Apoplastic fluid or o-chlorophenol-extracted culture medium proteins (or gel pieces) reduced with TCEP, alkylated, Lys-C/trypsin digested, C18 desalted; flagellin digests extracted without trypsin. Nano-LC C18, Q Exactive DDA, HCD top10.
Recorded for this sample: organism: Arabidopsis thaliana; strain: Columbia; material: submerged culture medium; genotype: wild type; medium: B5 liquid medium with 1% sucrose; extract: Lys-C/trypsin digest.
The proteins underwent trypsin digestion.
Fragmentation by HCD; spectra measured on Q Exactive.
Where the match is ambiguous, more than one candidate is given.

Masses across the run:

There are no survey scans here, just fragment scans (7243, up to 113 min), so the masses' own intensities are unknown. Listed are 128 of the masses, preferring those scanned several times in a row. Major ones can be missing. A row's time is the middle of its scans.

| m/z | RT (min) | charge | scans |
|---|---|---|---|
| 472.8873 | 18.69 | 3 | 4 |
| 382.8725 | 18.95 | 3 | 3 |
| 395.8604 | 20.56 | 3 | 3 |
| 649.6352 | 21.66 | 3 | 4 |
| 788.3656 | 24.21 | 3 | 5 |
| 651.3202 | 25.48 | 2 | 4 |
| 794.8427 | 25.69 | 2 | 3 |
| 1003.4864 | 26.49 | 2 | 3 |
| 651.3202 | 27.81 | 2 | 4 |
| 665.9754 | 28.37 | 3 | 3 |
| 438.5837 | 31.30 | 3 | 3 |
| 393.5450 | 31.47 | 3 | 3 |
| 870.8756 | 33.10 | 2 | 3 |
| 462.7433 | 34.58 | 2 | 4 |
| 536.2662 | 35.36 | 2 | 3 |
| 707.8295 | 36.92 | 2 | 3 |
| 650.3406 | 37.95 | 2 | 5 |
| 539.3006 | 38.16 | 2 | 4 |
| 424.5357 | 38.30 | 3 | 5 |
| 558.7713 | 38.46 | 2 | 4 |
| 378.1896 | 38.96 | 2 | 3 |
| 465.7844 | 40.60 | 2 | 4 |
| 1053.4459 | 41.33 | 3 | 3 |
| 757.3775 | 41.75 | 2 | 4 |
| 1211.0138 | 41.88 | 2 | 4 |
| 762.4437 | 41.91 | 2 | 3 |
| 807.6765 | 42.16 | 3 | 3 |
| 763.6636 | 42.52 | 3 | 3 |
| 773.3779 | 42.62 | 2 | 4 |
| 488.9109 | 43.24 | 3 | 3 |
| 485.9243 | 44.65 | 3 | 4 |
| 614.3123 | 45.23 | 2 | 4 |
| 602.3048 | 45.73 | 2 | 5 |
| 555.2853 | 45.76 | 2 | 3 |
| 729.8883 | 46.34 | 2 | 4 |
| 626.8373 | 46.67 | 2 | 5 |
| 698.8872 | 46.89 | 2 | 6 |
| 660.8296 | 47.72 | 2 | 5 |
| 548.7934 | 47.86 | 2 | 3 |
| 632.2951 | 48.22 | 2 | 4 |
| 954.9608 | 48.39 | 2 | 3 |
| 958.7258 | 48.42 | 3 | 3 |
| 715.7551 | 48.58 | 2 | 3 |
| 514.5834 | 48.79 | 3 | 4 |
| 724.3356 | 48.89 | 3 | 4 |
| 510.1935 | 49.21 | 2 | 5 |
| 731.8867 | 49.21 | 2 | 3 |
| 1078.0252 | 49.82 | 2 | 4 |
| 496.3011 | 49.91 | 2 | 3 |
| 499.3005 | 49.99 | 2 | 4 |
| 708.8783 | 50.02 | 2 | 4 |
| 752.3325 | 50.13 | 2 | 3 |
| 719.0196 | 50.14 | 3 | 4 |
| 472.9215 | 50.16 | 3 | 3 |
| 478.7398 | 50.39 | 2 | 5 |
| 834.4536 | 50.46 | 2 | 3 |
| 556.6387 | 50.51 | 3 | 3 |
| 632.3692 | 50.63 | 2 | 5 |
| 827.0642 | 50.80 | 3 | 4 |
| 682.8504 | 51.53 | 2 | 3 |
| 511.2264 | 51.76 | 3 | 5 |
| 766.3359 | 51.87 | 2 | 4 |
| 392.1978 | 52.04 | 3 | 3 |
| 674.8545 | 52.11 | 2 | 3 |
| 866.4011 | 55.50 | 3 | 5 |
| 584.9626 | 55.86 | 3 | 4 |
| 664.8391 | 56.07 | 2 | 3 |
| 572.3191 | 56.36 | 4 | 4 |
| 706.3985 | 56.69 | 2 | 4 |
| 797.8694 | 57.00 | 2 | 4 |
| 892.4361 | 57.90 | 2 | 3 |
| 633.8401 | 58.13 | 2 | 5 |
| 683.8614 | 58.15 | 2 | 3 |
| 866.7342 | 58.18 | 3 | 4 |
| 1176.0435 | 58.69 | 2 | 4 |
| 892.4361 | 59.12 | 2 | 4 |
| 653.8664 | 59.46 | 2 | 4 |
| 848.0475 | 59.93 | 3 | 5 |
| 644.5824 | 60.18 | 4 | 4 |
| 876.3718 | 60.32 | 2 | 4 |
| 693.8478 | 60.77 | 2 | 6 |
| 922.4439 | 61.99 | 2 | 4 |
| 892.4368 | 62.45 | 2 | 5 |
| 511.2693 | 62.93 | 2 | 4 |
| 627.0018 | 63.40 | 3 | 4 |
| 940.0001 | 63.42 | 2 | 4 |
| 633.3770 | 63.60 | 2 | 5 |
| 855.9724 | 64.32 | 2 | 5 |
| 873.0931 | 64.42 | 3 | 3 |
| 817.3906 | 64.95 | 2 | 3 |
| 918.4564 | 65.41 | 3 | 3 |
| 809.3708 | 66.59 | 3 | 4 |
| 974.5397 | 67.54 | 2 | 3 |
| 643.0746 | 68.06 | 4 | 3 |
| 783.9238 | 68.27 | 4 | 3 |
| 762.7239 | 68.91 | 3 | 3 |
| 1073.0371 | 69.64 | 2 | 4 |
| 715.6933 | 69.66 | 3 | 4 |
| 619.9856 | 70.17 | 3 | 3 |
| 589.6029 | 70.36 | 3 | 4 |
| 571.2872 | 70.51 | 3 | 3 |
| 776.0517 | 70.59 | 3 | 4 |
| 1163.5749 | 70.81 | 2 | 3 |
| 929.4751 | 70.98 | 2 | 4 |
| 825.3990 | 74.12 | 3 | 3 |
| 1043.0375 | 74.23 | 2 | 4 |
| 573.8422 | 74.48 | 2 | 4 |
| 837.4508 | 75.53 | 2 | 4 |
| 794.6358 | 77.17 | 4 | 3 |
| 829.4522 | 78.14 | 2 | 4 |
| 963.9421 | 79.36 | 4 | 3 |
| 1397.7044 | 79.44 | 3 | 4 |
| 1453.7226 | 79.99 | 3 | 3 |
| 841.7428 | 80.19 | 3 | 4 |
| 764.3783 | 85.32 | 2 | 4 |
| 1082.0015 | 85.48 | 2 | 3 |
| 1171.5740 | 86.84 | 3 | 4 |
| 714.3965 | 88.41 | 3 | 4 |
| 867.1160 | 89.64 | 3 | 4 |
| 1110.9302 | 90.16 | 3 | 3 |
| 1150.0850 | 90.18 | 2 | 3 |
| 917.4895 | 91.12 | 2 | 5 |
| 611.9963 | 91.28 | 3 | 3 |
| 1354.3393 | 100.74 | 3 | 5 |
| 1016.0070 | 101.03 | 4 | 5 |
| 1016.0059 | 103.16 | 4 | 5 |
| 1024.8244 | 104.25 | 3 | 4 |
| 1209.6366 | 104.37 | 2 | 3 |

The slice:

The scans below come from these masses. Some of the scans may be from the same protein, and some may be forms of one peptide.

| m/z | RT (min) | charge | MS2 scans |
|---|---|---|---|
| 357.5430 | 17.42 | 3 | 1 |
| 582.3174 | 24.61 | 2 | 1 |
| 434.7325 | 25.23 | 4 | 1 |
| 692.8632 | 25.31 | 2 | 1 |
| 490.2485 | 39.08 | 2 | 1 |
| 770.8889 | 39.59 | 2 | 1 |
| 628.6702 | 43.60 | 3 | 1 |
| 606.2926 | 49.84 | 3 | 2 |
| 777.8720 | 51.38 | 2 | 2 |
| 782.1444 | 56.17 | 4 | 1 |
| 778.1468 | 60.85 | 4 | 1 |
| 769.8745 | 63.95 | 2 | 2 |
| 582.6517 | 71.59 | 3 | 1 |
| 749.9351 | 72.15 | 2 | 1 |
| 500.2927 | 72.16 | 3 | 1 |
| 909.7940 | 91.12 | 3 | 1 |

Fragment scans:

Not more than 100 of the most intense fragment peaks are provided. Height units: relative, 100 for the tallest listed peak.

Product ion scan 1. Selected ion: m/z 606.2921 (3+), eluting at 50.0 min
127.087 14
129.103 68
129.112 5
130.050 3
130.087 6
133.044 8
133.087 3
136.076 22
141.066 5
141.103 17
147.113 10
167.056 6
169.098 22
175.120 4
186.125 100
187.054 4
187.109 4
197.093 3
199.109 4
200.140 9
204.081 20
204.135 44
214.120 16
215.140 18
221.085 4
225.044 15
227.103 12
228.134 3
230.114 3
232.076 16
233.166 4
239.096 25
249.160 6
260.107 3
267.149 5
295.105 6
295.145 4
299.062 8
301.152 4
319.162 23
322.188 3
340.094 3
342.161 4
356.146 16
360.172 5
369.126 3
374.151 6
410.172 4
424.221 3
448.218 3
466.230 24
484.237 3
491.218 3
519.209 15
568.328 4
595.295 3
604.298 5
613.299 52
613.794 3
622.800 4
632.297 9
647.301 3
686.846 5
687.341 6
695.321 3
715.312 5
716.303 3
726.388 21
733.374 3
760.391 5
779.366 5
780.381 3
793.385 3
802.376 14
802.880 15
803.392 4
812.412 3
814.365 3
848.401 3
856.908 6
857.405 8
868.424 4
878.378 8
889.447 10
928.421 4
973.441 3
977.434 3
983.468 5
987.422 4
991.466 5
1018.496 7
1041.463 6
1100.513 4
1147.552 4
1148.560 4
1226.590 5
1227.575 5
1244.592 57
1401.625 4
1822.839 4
Sequences that fit:
1. NVC[Carbamidomethyl]AKPEEYIFFDGK (firm, 99%)
Source protein: Inactive GDSL esterase/lipase-like protein 25 (MVP1, Q7XA74, Arabidopsis thaliana)
Peak labels: [(147.113, "y1"), (204.135, "y2"), (319.162, "y3"), (466.230, "y4"), (613.299, "y5"), (726.388, "y6"), (889.447, "y7"), (1018.496, "y8"), (1147.552, "y9"), (1244.592, "y10"), (622.800, "y10++"), (686.846, "y11++"), (802.376, "y13++"), (214.120, "b2"), (374.151, "b3"), (928.421, "b8"), (129.103, "y1-H2O"), (130.087, "y1-NH3"), (187.109, "y2-NH3"), (301.152, "y3-H2O"), (448.218, "y4-H2O"), (595.295, "y5-H2O"), (1226.590, "y10-H2O"), (1227.575, "y10-NH3"), (613.794, "y10-H2O++"), (793.385, "y13-H2O++"), (197.093, "b2-NH3"), (186.125, "a2"), (199.109, "int. PE-CO"), (200.140, "int. AK"), (204.081, "int. C[Carbamidomethyl]A-CO"), (227.103, "int. PE"), (232.076, "int. C[Carbamidomethyl]A"), (260.107, "int. VC[Carbamidomethyl]"), (267.149, "int. FF-CO"), (295.145, "int. FF"), (356.146, "int. PEE"), (360.172, "int. C[Carbamidomethyl]AK"), (410.172, "int. FFD"), (519.209, "int. PEEY"), (632.297, "int. PEEYI"), (779.366, "int. PEEYIF"), (133.044, "immonium C(cam)"), (136.076, "immonium Y"), (802.880, "y13++ isotope"), (1148.560, "y9 isotope")]

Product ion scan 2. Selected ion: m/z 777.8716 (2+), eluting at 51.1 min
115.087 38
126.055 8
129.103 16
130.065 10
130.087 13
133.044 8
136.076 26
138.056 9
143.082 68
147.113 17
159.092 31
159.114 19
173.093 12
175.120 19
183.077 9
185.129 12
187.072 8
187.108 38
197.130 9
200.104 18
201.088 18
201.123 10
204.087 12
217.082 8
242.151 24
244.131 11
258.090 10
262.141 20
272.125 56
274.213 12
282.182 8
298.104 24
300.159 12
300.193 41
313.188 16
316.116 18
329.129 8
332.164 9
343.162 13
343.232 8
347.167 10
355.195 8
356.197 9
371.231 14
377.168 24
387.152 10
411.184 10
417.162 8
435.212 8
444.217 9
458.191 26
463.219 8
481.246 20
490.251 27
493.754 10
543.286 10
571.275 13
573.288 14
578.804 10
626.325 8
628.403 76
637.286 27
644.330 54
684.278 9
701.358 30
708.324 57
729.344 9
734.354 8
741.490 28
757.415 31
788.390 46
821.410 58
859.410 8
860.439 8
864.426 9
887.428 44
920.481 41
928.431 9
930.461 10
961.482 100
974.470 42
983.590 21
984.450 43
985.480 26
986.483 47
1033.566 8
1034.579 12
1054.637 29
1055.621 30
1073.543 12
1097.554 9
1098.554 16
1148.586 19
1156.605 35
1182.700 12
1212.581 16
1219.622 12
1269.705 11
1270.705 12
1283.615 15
Sequences that fit:
1. AAEADLYLAM[Oxidation]IDDK (firm, 99%)
Source protein: Alpha-amylase 1 (AMY1, Q8VZ56, Arabidopsis thaliana)
Peak labels: [(147.113, "y1"), (262.141, "y2"), (377.168, "y3"), (490.251, "y4"), (637.286, "y5"), (708.324, "y6"), (821.410, "y7"), (1097.554, "y9"), (1212.581, "y10"), (1283.615, "y11"), (143.082, "b2"), (272.125, "b3"), (343.162, "b4"), (458.191, "b5"), (571.275, "b6"), (129.103, "y1-H2O"), (130.087, "y1-NH3"), (573.288, "y5-CH4SO"), (644.330, "y6-CH4SO"), (757.415, "y7-CH4SO"), (920.481, "y8-CH4SO"), (1033.566, "y9-CH4SO"), (1148.586, "y10-CH4SO"), (1219.622, "y11-CH4SO"), (115.087, "a2"), (244.131, "a3"), (298.104, "int. EAD-H2O"), (316.116, "int. EAD"), (332.164, "int. LAM[Oxidation]"), (387.152, "int. AEAD"), (463.219, "int. ADLY"), (136.076, "immonium Y")]

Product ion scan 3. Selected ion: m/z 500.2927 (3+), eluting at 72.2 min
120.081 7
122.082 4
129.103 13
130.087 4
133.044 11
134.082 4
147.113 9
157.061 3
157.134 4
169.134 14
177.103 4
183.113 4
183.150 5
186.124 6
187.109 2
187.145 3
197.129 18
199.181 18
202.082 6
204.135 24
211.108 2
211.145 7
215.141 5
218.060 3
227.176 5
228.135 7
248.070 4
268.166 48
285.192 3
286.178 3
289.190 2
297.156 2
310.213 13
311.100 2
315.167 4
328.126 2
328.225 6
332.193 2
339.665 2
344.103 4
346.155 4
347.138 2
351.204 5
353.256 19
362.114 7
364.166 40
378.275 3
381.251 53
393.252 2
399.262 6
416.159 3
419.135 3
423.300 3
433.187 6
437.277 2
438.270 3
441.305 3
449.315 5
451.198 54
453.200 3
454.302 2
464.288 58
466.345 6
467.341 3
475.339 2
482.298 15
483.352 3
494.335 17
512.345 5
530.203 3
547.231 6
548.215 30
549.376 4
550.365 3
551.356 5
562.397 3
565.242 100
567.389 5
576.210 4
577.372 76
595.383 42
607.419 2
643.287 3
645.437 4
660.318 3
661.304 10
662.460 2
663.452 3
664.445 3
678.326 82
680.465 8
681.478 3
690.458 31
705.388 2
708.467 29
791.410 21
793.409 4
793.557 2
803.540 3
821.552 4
Sequences that fit:
1. IPVALTLLLNSC[Carbamidomethyl]GK (firm, 99%)
Source protein: Putative lipid-binding protein At4g00165 (At4g00165, Q8RW93, Arabidopsis thaliana)
Peak labels: [(147.113, "y1"), (204.135, "y2"), (364.166, "y3"), (451.198, "y4"), (565.242, "y5"), (678.326, "y6"), (339.665, "y6++"), (791.410, "y7"), (211.145, "b2"), (310.213, "b3"), (381.251, "b4"), (494.335, "b5"), (595.383, "b6"), (708.467, "b7"), (821.552, "b8"), (129.103, "y1-H2O"), (130.087, "y1-NH3"), (186.124, "y2-H2O"), (187.109, "y2-NH3"), (346.155, "y3-H2O"), (347.138, "y3-NH3"), (433.187, "y4-H2O"), (547.231, "y5-H2O"), (548.215, "y5-NH3"), (660.318, "y6-H2O"), (661.304, "y6-NH3"), (577.372, "b6-H2O"), (690.458, "b7-H2O"), (803.540, "b8-H2O"), (183.150, "a2"), (353.256, "a4"), (567.389, "a6"), (793.557, "a8"), (169.134, "int. PV-CO"), (187.145, "int. LT-CO"), (197.129, "int. PV"), (199.181, "int. LL-CO"), (202.082, "int. NS"), (215.141, "int. LT"), (218.060, "int. C[Carbamidomethyl]G"), (227.176, "int. LL"), (228.135, "int. LN"), (248.070, "int. SC[Carbamidomethyl]"), (268.166, "int. PVA"), (286.178, "int. ALT"), (297.156, "int. LNS-H2O"), (315.167, "int. LNS"), (328.225, "int. LTL"), (344.103, "int. NSC[Carbamidomethyl]-H2O"), (362.114, "int. NSC[Carbamidomethyl]"), (399.262, "int. ALTL"), (419.135, "int. NSC[Carbamidomethyl]G"), (441.305, "int. LTLL"), (454.302, "int. LLLN"), (482.298, "int. PVALT"), (133.044, "immonium C(cam)")]

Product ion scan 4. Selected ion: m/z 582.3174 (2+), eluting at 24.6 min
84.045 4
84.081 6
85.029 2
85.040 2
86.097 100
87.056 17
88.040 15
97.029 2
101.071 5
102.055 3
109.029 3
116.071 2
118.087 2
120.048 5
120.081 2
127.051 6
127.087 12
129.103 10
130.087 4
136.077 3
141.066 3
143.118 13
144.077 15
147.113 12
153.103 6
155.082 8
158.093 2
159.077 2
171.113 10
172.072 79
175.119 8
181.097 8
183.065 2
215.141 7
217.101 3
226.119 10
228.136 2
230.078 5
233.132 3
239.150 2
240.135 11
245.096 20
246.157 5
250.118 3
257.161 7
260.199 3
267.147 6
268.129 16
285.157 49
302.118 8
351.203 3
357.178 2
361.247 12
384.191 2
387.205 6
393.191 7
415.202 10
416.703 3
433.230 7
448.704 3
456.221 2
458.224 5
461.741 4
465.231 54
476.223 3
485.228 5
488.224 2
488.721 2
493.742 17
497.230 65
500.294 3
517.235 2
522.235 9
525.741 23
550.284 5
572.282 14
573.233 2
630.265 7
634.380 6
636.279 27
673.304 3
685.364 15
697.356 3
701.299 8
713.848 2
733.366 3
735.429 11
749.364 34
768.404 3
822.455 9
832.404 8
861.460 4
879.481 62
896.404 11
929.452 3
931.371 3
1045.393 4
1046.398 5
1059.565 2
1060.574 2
Sequences that fit:
1. NGIGSTSSVTIK (firm, 99%)
Source protein: Alpha-amylase 1 (AMY1, Q8VZ56, Arabidopsis thaliana)
Peak labels: [(147.113, "y1"), (260.199, "y2"), (361.247, "y3"), (634.380, "y6"), (735.429, "y7"), (822.455, "y8"), (879.481, "y9"), (172.072, "b2"), (285.157, "b3"), (129.103, "y1-H2O"), (130.087, "y1-NH3"), (267.147, "b3-H2O"), (268.129, "b3-NH3"), (87.056, "a1"), (144.077, "a2"), (257.161, "a3"), (228.136, "int. GIG"), (84.081, "immonium K-NH3"), (86.097, "immonium L/I")]
Likely also present: IGPM[Oxidation]LNEM[Oxidation]AR [z=2] - b2 171.113, y1 175.119, y2 246.157, y3 393.191, b4 415.202, y4 522.235, y5 636.279, y6 749.364, y7 896.404

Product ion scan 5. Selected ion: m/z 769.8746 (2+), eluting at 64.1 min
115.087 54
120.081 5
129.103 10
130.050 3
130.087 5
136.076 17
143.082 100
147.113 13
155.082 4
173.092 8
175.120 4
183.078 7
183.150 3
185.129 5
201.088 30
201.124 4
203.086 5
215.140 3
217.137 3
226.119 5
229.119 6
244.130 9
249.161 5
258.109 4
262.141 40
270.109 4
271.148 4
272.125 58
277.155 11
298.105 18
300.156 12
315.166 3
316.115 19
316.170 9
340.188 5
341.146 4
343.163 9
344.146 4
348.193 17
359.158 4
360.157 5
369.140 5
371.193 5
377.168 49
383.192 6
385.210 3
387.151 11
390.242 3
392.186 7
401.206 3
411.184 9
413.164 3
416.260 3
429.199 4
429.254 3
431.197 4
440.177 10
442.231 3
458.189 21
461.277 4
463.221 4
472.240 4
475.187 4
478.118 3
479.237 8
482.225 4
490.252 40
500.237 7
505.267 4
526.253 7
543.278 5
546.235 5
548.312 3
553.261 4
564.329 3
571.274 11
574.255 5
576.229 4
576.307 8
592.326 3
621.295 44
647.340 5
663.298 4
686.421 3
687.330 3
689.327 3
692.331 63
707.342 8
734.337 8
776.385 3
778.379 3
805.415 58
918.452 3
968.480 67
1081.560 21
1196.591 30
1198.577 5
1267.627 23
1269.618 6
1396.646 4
Relative to scan 2, the neutral mass is about 15.99 Da lighter. Recurring here: scan 2's b3, b4, b5, b6, y1, y2, y3 and y4. Shifted by that mass: scan 2's y5 to 621.295, y6 to 692.331, y7 to 805.415, y9 to 1081.560, y10 to 1196.591.
Sequences that fit:
1. AAEADLYLAMIDDK (firm, 99%)
Source protein: Alpha-amylase 1 (AMY1, Q8VZ56, Arabidopsis thaliana)
Peak labels: [(147.113, "y1"), (262.141, "y2"), (377.168, "y3"), (490.252, "y4"), (621.295, "y5"), (692.331, "y6"), (805.415, "y7"), (968.480, "y8"), (1081.560, "y9"), (1196.591, "y10"), (1267.627, "y11"), (143.082, "b2"), (272.125, "b3"), (343.163, "b4"), (458.189, "b5"), (571.274, "b6"), (734.337, "b7"), (918.452, "b9"), (129.103, "y1-H2O"), (130.087, "y1-NH3"), (359.158, "y3-H2O"), (472.240, "y4-H2O"), (440.177, "b5-H2O"), (553.261, "b6-H2O"), (115.087, "a2"), (244.130, "a3"), (315.166, "a4"), (543.278, "a6"), (173.092, "int. AE-CO"), (183.078, "int. AE-H2O"), (185.129, "int. LA"), (201.088, "int. AE"), (201.124, "int. DL-CO"), (203.086, "int. AM"), (229.119, "int. DL"), (249.161, "int. LY-CO"), (277.155, "int. LY"), (298.105, "int. EAD-H2O"), (300.156, "int. ADL"), (316.115, "int. EAD"), (316.170, "int. LAM"), (344.146, "int. IDD"), (348.193, "int. YLA"), (360.157, "int. MID"), (387.151, "int. AEAD"), (390.242, "int. LYL"), (392.186, "int. DLY"), (429.199, "int. EADL"), (429.254, "int. LAMI"), (431.197, "int. AMID"), (461.277, "int. LYLA"), (463.221, "int. ADLY"), (475.187, "int. MIDD"), (479.237, "int. YLAM"), (505.267, "int. DLYL"), (136.076, "immonium Y")]

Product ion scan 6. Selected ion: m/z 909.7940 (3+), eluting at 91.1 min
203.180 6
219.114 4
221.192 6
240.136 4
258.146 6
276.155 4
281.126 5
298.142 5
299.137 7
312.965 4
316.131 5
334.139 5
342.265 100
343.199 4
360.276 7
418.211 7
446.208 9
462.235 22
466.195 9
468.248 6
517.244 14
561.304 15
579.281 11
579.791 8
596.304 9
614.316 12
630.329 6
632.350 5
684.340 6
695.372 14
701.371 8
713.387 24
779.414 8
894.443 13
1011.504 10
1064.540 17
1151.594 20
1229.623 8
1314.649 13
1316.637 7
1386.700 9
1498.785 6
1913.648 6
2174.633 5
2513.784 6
Sequences that fit:
1. QDVGTLVPSNFALAYSGLDFAVWEK (firm, 99%)
Source protein: Alpha-amylase 1 (AMY1, Q8VZ56, Arabidopsis thaliana)
Peak labels: [(276.155, "y2"), (462.235, "y3"), (561.304, "y4"), (632.350, "y5"), (779.414, "y6"), (894.443, "y7"), (1064.540, "y9"), (1151.594, "y10"), (1314.649, "y11"), (1498.785, "y13"), (614.316, "b6"), (713.387, "b7"), (1011.504, "b10"), (1229.623, "b12"), (258.146, "y2-H2O"), (684.340, "y12-H2O++"), (596.304, "b6-H2O"), (695.372, "b7-H2O"), (219.114, "int. FA"), (281.126, "int. PSN-H2O"), (299.137, "int. PSN"), (316.131, "int. WE"), (334.139, "int. DFA"), (446.208, "int. PSNF"), (517.244, "int. PSNFA"), (630.329, "int. PSNFAL")]

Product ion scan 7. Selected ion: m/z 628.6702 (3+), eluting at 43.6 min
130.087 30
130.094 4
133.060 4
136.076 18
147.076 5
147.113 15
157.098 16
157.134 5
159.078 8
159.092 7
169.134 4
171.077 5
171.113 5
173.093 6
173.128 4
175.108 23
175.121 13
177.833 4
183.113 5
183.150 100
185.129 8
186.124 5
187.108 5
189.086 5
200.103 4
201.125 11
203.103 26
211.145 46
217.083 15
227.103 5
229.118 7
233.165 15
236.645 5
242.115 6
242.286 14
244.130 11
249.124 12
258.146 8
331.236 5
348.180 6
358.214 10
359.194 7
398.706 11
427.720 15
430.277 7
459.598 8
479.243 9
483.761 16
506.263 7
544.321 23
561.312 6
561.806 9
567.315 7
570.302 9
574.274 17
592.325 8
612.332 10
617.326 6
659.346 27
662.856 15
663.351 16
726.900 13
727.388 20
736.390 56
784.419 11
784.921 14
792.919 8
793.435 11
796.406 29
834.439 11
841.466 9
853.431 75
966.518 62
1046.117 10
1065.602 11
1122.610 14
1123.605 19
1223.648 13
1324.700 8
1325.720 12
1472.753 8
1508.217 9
Sequences that fit:
1. TTPIFTTGVIGHDNAIAR (firm, 99%)
Source protein: rhamnogalacturonan endolyase (C24_LOCUS19083, A0A5S9XVE6, Arabidopsis thaliana)
Peak labels: [(175.121, "y1"), (430.277, "y4"), (544.321, "y5"), (659.346, "y6"), (796.406, "y7"), (398.706, "y7++"), (853.431, "y8"), (966.518, "y9"), (483.761, "y9++"), (1122.610, "y11"), (561.806, "y11++"), (1223.648, "y12"), (612.332, "y12++"), (1324.700, "y13"), (662.856, "y13++"), (736.390, "y14++"), (792.919, "y15++"), (841.466, "y16++"), (561.312, "y16+++"), (203.103, "b2"), (727.388, "y14-H2O++"), (784.419, "y15-NH3++"), (175.108, "a2"), (157.098, "int. GV"), (157.134, "int. AI-CO"), (159.078, "int. TG"), (171.113, "int. IG"), (183.150, "int. PI-CO"), (185.129, "int. AI"), (211.145, "int. PI"), (249.124, "int. FT"), (258.146, "int. TGV"), (358.214, "int. PIF"), (359.194, "int. TTGV"), (784.921, "y15-NH3++ isotope"), (1123.605, "y11 isotope")]

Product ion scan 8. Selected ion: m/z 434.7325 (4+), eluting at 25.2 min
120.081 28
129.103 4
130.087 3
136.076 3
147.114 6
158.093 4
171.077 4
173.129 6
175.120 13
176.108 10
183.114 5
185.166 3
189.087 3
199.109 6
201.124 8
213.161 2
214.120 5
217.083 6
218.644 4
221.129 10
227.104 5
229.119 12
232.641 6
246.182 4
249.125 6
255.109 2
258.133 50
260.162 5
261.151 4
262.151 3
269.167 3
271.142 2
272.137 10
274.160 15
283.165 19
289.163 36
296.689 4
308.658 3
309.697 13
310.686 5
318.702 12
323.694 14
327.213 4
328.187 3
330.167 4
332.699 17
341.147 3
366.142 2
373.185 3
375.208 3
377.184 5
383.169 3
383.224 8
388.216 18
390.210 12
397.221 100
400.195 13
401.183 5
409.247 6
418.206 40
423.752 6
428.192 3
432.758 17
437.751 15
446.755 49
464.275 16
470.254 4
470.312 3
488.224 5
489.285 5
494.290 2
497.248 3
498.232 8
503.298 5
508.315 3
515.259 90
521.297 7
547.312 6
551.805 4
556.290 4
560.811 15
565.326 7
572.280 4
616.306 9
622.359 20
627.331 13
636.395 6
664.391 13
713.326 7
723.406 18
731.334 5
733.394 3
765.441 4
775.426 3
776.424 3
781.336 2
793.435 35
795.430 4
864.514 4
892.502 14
Sequences that fit:
1. RIGHTVEVLDTPENR (firm, 99%)
Source protein: Large ribosomal subunit protein uL30 (rpmD, Q889V3, Pseudomonas syringae)
Peak labels: [(175.120, "y1"), (289.163, "y2"), (418.206, "y3"), (515.259, "y4"), (258.133, "y4++"), (616.306, "y5"), (308.658, "y5++"), (731.334, "y6"), (327.213, "b3"), (464.275, "b4"), (232.641, "b4++"), (565.326, "b5"), (283.165, "b5++"), (664.391, "b6"), (332.699, "b6++"), (793.435, "b7"), (397.221, "b7++"), (892.502, "b8"), (446.755, "b8++"), (503.298, "b9++"), (560.811, "b10++"), (158.093, "y1-NH3"), (272.137, "y2-NH3"), (400.195, "y3-H2O"), (401.183, "y3-NH3"), (497.248, "y4-H2O"), (498.232, "y4-NH3"), (249.125, "y4-H2O++"), (713.326, "y6-H2O"), (547.312, "b5-H2O"), (274.160, "b5-H2O++"), (323.694, "b6-H2O++"), (775.426, "b7-H2O"), (388.216, "b7-H2O++"), (437.751, "b8-H2O++"), (494.290, "b9-H2O++"), (551.805, "b10-H2O++"), (636.395, "a6"), (765.441, "a7"), (864.514, "a8"), (173.129, "int. TV-CO"), (183.114, "int. TV-H2O"), (185.166, "int. VL-CO"), (189.087, "int. DT-CO"), (199.109, "int. TP"), (201.124, "int. TV"), (213.161, "int. VL"), (217.083, "int. DT"), (227.104, "int. PE"), (229.119, "int. VE"), (328.187, "int. VEV"), (330.167, "int. TVE"), (341.147, "int. PEN"), (776.424, "b7-H2O isotope")]

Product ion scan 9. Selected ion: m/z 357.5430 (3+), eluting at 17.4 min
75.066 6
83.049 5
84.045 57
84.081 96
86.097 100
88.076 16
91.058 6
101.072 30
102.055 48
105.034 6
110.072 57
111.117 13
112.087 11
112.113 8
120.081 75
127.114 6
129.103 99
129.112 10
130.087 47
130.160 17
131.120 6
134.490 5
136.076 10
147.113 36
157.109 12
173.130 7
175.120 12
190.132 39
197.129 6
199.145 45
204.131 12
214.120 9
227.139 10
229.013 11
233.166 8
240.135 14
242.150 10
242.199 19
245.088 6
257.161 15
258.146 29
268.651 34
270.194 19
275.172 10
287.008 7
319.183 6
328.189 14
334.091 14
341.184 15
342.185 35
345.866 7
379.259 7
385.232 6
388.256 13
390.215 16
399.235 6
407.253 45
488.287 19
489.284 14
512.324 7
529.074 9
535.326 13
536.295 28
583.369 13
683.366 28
Sequences that fit:
1. RIHEFLQK (firm, 99%)
Source protein: Serine carboxypeptidase-like 11 (SCPL11, Q2V465, Arabidopsis thaliana) (or a close relative)
Peak labels: [(147.113, "y1"), (275.172, "y2"), (388.256, "y3"), (535.326, "y4"), (270.194, "b2"), (407.253, "b3"), (204.131, "b3++"), (536.295, "b4"), (268.651, "b4++"), (683.366, "b5"), (342.185, "b5++"), (129.103, "y1-H2O"), (130.087, "y1-NH3"), (257.161, "y2-H2O"), (258.146, "y2-NH3"), (390.215, "b6-NH3++"), (129.112, "a1"), (242.199, "a2"), (379.259, "a3"), (242.150, "int. LQ"), (84.045, "immonium E-H2O"), (84.081, "immonium K-NH3"), (86.097, "immonium L/I"), (101.072, "immonium Q"), (102.055, "immonium E"), (110.072, "immonium H"), (112.087, "immonium R-NH3"), (120.081, "immonium F")]

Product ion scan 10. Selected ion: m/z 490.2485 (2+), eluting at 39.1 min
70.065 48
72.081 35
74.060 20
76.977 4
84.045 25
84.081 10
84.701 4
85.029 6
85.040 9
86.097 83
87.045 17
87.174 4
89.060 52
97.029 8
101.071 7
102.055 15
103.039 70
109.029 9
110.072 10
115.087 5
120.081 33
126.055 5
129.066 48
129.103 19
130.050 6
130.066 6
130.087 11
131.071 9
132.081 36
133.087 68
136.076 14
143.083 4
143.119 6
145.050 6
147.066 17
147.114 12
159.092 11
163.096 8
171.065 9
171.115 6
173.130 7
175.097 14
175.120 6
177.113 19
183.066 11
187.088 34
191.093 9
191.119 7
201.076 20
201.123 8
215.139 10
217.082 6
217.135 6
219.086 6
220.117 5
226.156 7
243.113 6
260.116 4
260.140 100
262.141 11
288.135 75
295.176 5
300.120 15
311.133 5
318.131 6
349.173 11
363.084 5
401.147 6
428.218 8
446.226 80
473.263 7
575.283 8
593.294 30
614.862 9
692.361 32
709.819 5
Sequences that fit:
1. TWVFPSDK (firm, 99%)
Source protein: Alpha-amylase 1 (AMY1, Q8VZ56, Arabidopsis thaliana)
Peak labels: [(147.114, "y1"), (262.141, "y2"), (349.173, "y3"), (446.226, "y4"), (593.294, "y5"), (692.361, "y6"), (288.135, "b2"), (129.103, "y1-H2O"), (130.087, "y1-NH3"), (428.218, "y4-H2O"), (575.283, "y5-H2O"), (74.060, "a1"), (260.140, "a2"), (300.120, "int. PSD"), (70.065, "immonium P"), (72.081, "immonium V"), (84.081, "immonium K-NH3"), (120.081, "immonium F"), (159.092, "immonium W")]

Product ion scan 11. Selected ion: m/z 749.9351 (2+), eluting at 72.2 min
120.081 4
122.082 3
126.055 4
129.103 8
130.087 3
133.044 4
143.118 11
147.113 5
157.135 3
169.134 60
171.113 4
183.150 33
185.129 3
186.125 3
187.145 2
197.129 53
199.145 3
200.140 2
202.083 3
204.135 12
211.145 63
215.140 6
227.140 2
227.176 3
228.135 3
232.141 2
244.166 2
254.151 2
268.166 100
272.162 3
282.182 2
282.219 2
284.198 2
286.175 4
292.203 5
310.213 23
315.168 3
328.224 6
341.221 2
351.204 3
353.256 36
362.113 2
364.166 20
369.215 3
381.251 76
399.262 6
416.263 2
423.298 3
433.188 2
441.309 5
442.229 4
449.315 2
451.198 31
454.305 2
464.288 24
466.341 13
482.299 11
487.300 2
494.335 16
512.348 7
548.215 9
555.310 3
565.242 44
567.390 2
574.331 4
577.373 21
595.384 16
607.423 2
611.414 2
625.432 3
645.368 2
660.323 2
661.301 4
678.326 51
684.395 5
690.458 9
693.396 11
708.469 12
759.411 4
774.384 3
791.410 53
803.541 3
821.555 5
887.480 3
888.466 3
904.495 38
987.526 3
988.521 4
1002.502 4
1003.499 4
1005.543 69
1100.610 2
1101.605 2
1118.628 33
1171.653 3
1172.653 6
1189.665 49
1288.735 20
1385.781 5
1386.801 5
The same neutral mass as scan 3, at another charge and at about the same time. The peaks in common include that scan's b8, y1, y2, y3, y4, y5, y6 and y7.
Sequences that fit:
1. IPVALTLLLNSC[Carbamidomethyl]GK (firm, 99%)
Source protein: Putative lipid-binding protein At4g00165 (At4g00165, Q8RW93, Arabidopsis thaliana)
Peak labels: [(147.113, "y1"), (204.135, "y2"), (364.166, "y3"), (451.198, "y4"), (565.242, "y5"), (678.326, "y6"), (791.410, "y7"), (904.495, "y8"), (1005.543, "y9"), (1118.628, "y10"), (1189.665, "y11"), (1288.735, "y12"), (1385.781, "y13"), (693.396, "y13++"), (211.145, "b2"), (310.213, "b3"), (381.251, "b4"), (494.335, "b5"), (595.384, "b6"), (708.469, "b7"), (821.555, "b8"), (129.103, "y1-H2O"), (130.087, "y1-NH3"), (186.125, "y2-H2O"), (433.188, "y4-H2O"), (548.215, "y5-NH3"), (661.301, "y6-NH3"), (774.384, "y7-NH3"), (987.526, "y9-H2O"), (988.521, "y9-NH3"), (1100.610, "y10-H2O"), (1101.605, "y10-NH3"), (1171.653, "y11-H2O"), (684.395, "y13-H2O++"), (292.203, "b3-H2O"), (577.373, "b6-H2O"), (690.458, "b7-H2O"), (803.541, "b8-H2O"), (183.150, "a2"), (282.219, "a3"), (353.256, "a4"), (466.341, "a5"), (567.390, "a6"), (143.118, "int. VA-CO"), (157.135, "int. AL-CO"), (169.134, "int. PV-CO"), (171.113, "int. VA"), (185.129, "int. AL"), (187.145, "int. LT-CO"), (197.129, "int. PV"), (200.140, "int. LN-CO"), (202.083, "int. NS"), (215.140, "int. LT"), (227.176, "int. LL"), (228.135, "int. LN"), (268.166, "int. PVA"), (284.198, "int. VAL"), (286.175, "int. ALT"), (315.168, "int. LNS"), (328.224, "int. LTL"), (341.221, "int. LLN"), (362.113, "int. NSC[Carbamidomethyl]"), (399.262, "int. ALTL"), (441.309, "int. LTLL"), (454.305, "int. LLLN"), (482.299, "int. PVALT"), (133.044, "immonium C(cam)")]

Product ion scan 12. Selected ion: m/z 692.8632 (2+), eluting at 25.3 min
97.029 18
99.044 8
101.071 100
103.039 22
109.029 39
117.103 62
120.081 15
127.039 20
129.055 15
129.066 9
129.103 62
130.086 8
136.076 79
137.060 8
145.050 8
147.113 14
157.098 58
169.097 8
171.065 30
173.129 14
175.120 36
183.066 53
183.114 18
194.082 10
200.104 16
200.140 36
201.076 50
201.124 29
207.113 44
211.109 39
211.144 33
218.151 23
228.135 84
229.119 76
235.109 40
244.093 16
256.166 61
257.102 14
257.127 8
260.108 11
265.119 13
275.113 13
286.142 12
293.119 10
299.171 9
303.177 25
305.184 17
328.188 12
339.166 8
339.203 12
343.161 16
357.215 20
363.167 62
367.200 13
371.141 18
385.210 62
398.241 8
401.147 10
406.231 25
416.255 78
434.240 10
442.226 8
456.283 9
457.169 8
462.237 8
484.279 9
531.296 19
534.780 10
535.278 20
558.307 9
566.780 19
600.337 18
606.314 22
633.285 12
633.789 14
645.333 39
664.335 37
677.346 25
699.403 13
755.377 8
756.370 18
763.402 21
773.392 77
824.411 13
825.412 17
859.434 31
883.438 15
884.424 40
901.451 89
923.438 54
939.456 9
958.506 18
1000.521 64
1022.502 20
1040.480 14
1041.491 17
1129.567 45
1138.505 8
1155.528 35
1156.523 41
Sequences that fit:
1. GVVEVQQNDIQR (firm, 99%)
Source protein: Cell division coordinator CpoB (cpoB, Q87Y42, Pseudomonas syringae)
Peak labels: [(175.120, "y1"), (303.177, "y2"), (531.296, "y4"), (645.333, "y5"), (773.392, "y6"), (901.451, "y7"), (1000.521, "y8"), (1129.567, "y9"), (157.098, "b2"), (256.166, "b3"), (385.210, "b4"), (484.279, "b5"), (755.377, "y6-H2O"), (756.370, "y6-NH3"), (883.438, "y7-H2O"), (884.424, "y7-NH3"), (442.226, "y7-H2O++"), (367.200, "b4-H2O"), (129.103, "a2"), (357.215, "a4"), (456.283, "a5"), (328.188, "int. VVE"), (343.161, "int. NDI"), (101.071, "immonium Q")]
Likely also present: YAQVC[Carbamidomethyl]VTM[Oxidation]PTAK [z=2] - y1 147.113, y2 218.151, b2 235.109, b3 363.167, b4 462.237, y6 664.335, y7 763.402, y8 923.438, y9 1022.502

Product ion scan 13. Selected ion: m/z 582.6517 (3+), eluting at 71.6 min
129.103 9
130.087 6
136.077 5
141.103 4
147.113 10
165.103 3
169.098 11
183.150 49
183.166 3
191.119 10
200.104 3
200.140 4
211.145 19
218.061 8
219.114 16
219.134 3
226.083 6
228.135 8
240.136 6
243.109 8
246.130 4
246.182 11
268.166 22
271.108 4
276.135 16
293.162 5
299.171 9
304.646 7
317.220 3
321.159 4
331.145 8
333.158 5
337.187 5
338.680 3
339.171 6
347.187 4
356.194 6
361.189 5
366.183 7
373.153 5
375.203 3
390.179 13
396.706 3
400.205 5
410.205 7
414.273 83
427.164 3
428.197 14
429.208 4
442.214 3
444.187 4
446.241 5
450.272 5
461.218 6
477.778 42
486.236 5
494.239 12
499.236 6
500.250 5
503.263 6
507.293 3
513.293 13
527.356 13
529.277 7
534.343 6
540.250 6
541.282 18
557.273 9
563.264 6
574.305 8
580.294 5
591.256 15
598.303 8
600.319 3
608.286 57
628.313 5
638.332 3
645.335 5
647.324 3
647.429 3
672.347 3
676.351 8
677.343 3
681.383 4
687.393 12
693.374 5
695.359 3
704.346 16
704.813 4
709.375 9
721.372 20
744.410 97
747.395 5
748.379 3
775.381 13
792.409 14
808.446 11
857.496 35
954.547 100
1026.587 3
Sequences that fit:
1. FAFQNLAPLGC[Carbamidomethyl]LPAVK (firm, 99%)
Source protein: Inactive GDSL esterase/lipase-like protein 25 (MVP1, Q7XA74, Arabidopsis thaliana)
Peak labels: [(147.113, "y1"), (246.182, "y2"), (317.220, "y3"), (414.273, "y4"), (527.356, "y5"), (687.393, "y6"), (744.410, "y7"), (857.496, "y8"), (954.547, "y9"), (477.778, "y9++"), (513.293, "y10++"), (219.114, "b2"), (366.183, "b3"), (494.239, "b4"), (608.286, "b5"), (721.372, "b6"), (792.409, "b7"), (129.103, "y1-H2O"), (130.087, "y1-NH3"), (591.256, "b5-NH3"), (704.346, "b6-NH3"), (775.381, "b7-NH3"), (191.119, "a2"), (580.294, "a5"), (693.374, "a6"), (141.103, "int. AP-CO"), (169.098, "int. AP"), (183.150, "int. PL-CO"), (200.140, "int. NL-CO"), (211.145, "int. PL"), (218.061, "int. GC[Carbamidomethyl]"), (228.135, "int. NL"), (243.109, "int. QN"), (268.166, "int. PLG"), (276.135, "int. FQ"), (299.171, "int. NLA"), (331.145, "int. LGC[Carbamidomethyl]"), (356.194, "int. QNL"), (390.179, "int. FQN"), (428.197, "int. PLGC[Carbamidomethyl]"), (442.214, "int. C[Carbamidomethyl]LPA"), (461.218, "int. AFQN"), (503.263, "int. FQNL"), (541.282, "int. PLGC[Carbamidomethyl]L"), (638.332, "int. PLGC[Carbamidomethyl]LP")]

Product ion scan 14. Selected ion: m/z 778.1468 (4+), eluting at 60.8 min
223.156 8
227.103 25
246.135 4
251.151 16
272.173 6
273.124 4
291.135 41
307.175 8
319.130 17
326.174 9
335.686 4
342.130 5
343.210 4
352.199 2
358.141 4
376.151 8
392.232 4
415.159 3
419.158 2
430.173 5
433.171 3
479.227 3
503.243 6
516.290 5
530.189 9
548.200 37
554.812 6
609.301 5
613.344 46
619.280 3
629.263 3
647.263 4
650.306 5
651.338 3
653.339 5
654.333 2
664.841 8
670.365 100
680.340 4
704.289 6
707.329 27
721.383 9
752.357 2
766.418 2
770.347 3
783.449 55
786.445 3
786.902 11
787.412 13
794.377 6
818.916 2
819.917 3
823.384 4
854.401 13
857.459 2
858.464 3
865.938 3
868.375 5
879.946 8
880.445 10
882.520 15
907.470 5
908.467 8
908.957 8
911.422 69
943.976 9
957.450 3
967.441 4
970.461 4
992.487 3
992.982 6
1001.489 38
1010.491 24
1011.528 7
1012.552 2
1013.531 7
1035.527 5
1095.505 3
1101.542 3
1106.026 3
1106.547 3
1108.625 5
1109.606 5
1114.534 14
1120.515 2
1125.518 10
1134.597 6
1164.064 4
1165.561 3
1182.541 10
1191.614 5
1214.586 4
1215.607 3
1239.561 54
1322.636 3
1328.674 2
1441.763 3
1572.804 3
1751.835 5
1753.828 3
Sequences that fit:
1. HLTQEANLQVGHLMWGADPEVIGPNNIR (firm, 99%)
Source protein: Inactive GDSL esterase/lipase-like protein 25 (MVP1, Q7XA74, Arabidopsis thaliana)
Peak labels: [(516.290, "y4"), (613.344, "y5"), (307.175, "y5++"), (670.365, "y6"), (335.686, "y6++"), (783.449, "y7"), (392.232, "y7++"), (882.520, "y8"), (1108.625, "y10"), (554.812, "y10++"), (251.151, "b2"), (352.199, "b3"), (609.301, "b5"), (680.340, "b6"), (794.377, "b7"), (907.470, "b8"), (1035.527, "b9"), (1134.597, "b10"), (1191.614, "b11"), (1328.674, "b12"), (664.841, "b12++"), (1441.763, "b13"), (721.383, "b13++"), (1572.804, "b14"), (786.902, "b14++"), (879.946, "b15++"), (943.976, "b17++"), (1001.489, "b18++"), (1114.534, "b20++"), (1164.064, "b21++"), (653.339, "y6-NH3"), (766.418, "y7-NH3"), (992.487, "b18-H2O++"), (992.982, "b18-NH3++"), (1106.026, "b20-NH3++"), (223.156, "a2"), (227.103, "int. PE"), (326.174, "int. PEV"), (342.130, "int. DPE"), (430.173, "int. WGAD"), (880.445, "b15++ isotope")]

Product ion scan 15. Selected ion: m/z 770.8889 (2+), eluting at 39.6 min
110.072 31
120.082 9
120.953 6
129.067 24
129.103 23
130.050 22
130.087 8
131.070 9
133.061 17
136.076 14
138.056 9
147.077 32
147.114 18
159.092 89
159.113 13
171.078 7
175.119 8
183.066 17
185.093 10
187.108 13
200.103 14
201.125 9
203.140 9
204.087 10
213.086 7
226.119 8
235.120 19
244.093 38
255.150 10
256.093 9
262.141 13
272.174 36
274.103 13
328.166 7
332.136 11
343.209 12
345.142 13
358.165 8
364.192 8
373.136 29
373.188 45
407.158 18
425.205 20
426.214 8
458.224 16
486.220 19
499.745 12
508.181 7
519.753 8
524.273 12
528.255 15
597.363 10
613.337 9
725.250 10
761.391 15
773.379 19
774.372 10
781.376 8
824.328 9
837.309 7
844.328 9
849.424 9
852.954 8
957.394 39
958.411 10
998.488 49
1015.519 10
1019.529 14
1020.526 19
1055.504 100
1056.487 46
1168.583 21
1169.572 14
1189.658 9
Sequences that fit:
1. SVWLGPQC[Carbamidomethyl]GNVAPR (firm, 99%)
Source protein: DUF3617 domain-containing protein (PSPTO_5529, Q87TY8, Pseudomonas syringae)
Peak labels: [(175.119, "y1"), (272.174, "y2"), (343.209, "y3"), (613.337, "y6"), (773.379, "y7"), (998.488, "y9"), (499.745, "y9++"), (1055.504, "y10"), (528.255, "y10++"), (1168.583, "y11"), (187.108, "b2"), (373.188, "b3"), (255.150, "y2-NH3"), (159.113, "a2"), (159.092, "immonium W")]

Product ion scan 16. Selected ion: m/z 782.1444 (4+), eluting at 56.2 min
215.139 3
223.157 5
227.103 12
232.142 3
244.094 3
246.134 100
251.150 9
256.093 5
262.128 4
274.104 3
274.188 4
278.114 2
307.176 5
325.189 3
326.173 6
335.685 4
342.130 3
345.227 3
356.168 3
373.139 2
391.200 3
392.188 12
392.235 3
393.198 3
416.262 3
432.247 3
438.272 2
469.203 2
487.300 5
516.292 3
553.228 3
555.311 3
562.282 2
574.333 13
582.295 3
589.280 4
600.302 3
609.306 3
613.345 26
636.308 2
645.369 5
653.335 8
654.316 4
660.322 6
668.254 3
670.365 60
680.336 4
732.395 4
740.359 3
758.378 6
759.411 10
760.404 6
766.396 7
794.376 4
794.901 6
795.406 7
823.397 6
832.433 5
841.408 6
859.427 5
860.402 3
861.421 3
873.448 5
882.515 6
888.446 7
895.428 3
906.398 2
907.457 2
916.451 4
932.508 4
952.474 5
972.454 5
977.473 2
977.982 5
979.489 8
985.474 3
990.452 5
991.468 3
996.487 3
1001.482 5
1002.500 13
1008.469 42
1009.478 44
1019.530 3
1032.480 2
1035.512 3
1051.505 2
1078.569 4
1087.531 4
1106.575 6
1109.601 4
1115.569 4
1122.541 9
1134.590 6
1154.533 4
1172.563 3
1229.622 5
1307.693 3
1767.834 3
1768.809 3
Against scan 14, this peptide measures about 15.99 Da heavier. The peaks in common include that scan's b9, b10, y4, y5, y5++, y6, y6++ and y8. Shifted by that mass, divided by the ion's charge: scan 14's b14++ to 794.901, b18++ to 1009.478, b20++ to 1122.541.
Sequences that fit:
1. HLTQEANLQVGHLM[Oxidation]WGADPEVIGPNNIR (firm, 99%)
Source protein: Inactive GDSL esterase/lipase-like protein 25 (MVP1, Q7XA74, Arabidopsis thaliana)
Peak labels: [(516.292, "y4"), (613.345, "y5"), (307.176, "y5++"), (670.365, "y6"), (335.685, "y6++"), (882.515, "y8"), (996.487, "y18++"), (740.359, "y20+++"), (251.150, "b2"), (609.306, "b5"), (680.336, "b6"), (794.376, "b7"), (907.457, "b8"), (1035.512, "b9"), (1134.590, "b10"), (794.901, "b14++"), (916.451, "b16++"), (1009.478, "b18++"), (1122.541, "b20++"), (653.335, "y6-NH3"), (223.157, "a2"), (244.094, "int. GAD"), (326.173, "int. PEV"), (342.130, "int. DPE"), (795.406, "b14++ isotope")]

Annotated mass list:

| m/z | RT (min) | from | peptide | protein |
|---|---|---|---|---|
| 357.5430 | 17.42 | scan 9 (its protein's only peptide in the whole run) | RIHEFLQK | SCPL11 (or a close relative) (rests on one peptide) |
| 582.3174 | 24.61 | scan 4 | NGIGSTSSVTIK | AMY1 |
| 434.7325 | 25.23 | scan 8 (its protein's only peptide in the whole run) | RIGHTVEVLDTPENR | rpmD (rests on one peptide) |
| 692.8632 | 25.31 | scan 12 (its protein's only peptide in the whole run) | GVVEVQQNDIQR | cpoB (rests on one peptide) |
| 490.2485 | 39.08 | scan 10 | TWVFPSDK | AMY1 |
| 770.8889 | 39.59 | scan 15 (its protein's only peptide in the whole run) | SVWLGPQC[Carbamidomethyl]GNVAPR | DUF3617 domain-containing protein (Q87TY8) (rests on one peptide) |
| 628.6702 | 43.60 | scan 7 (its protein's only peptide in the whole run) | TTPIFTTGVIGHDNAIAR | rhamnogalacturonan endolyase (A0A5S9XVE6) (rests on one peptide) |
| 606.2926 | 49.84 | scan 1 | NVC[Carbamidomethyl]AKPEEYIFFDGK | MVP1 |
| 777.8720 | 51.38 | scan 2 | AAEADLYLAM[Oxidation]IDDK | AMY1 |
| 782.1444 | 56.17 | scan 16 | HLTQEANLQVGHLM[Oxidation]WGADPEVIGPNNIR | MVP1 |
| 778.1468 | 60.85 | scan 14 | HLTQEANLQVGHLMWGADPEVIGPNNIR | MVP1 |
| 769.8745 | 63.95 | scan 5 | AAEADLYLAMIDDK | AMY1 |
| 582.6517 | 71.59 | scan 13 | FAFQNLAPLGC[Carbamidomethyl]LPAVK | MVP1 |
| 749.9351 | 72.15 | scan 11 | IPVALTLLLNSC[Carbamidomethyl]GK | At4g00165 |
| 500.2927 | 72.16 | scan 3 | IPVALTLLLNSC[Carbamidomethyl]GK | At4g00165 |
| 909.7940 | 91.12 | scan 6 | QDVGTLVPSNFALAYSGLDFAVWEK | AMY1 |

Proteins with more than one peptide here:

- Scans 1, 13, 14 and 16: 3 peptides of Inactive GDSL esterase/lipase-like protein 25 (MVP1, Q7XA74, Arabidopsis thaliana). These scans cover residues 218-233 and 316-358 of its 417 residues.
- Scans 2, 4, 5, 6 and 10: 4 peptides of Alpha-amylase 1 (AMY1, Q8VZ56, Arabidopsis thaliana). These scans cover residues 316-323, 364-389 and 398-422 of its 423 residues.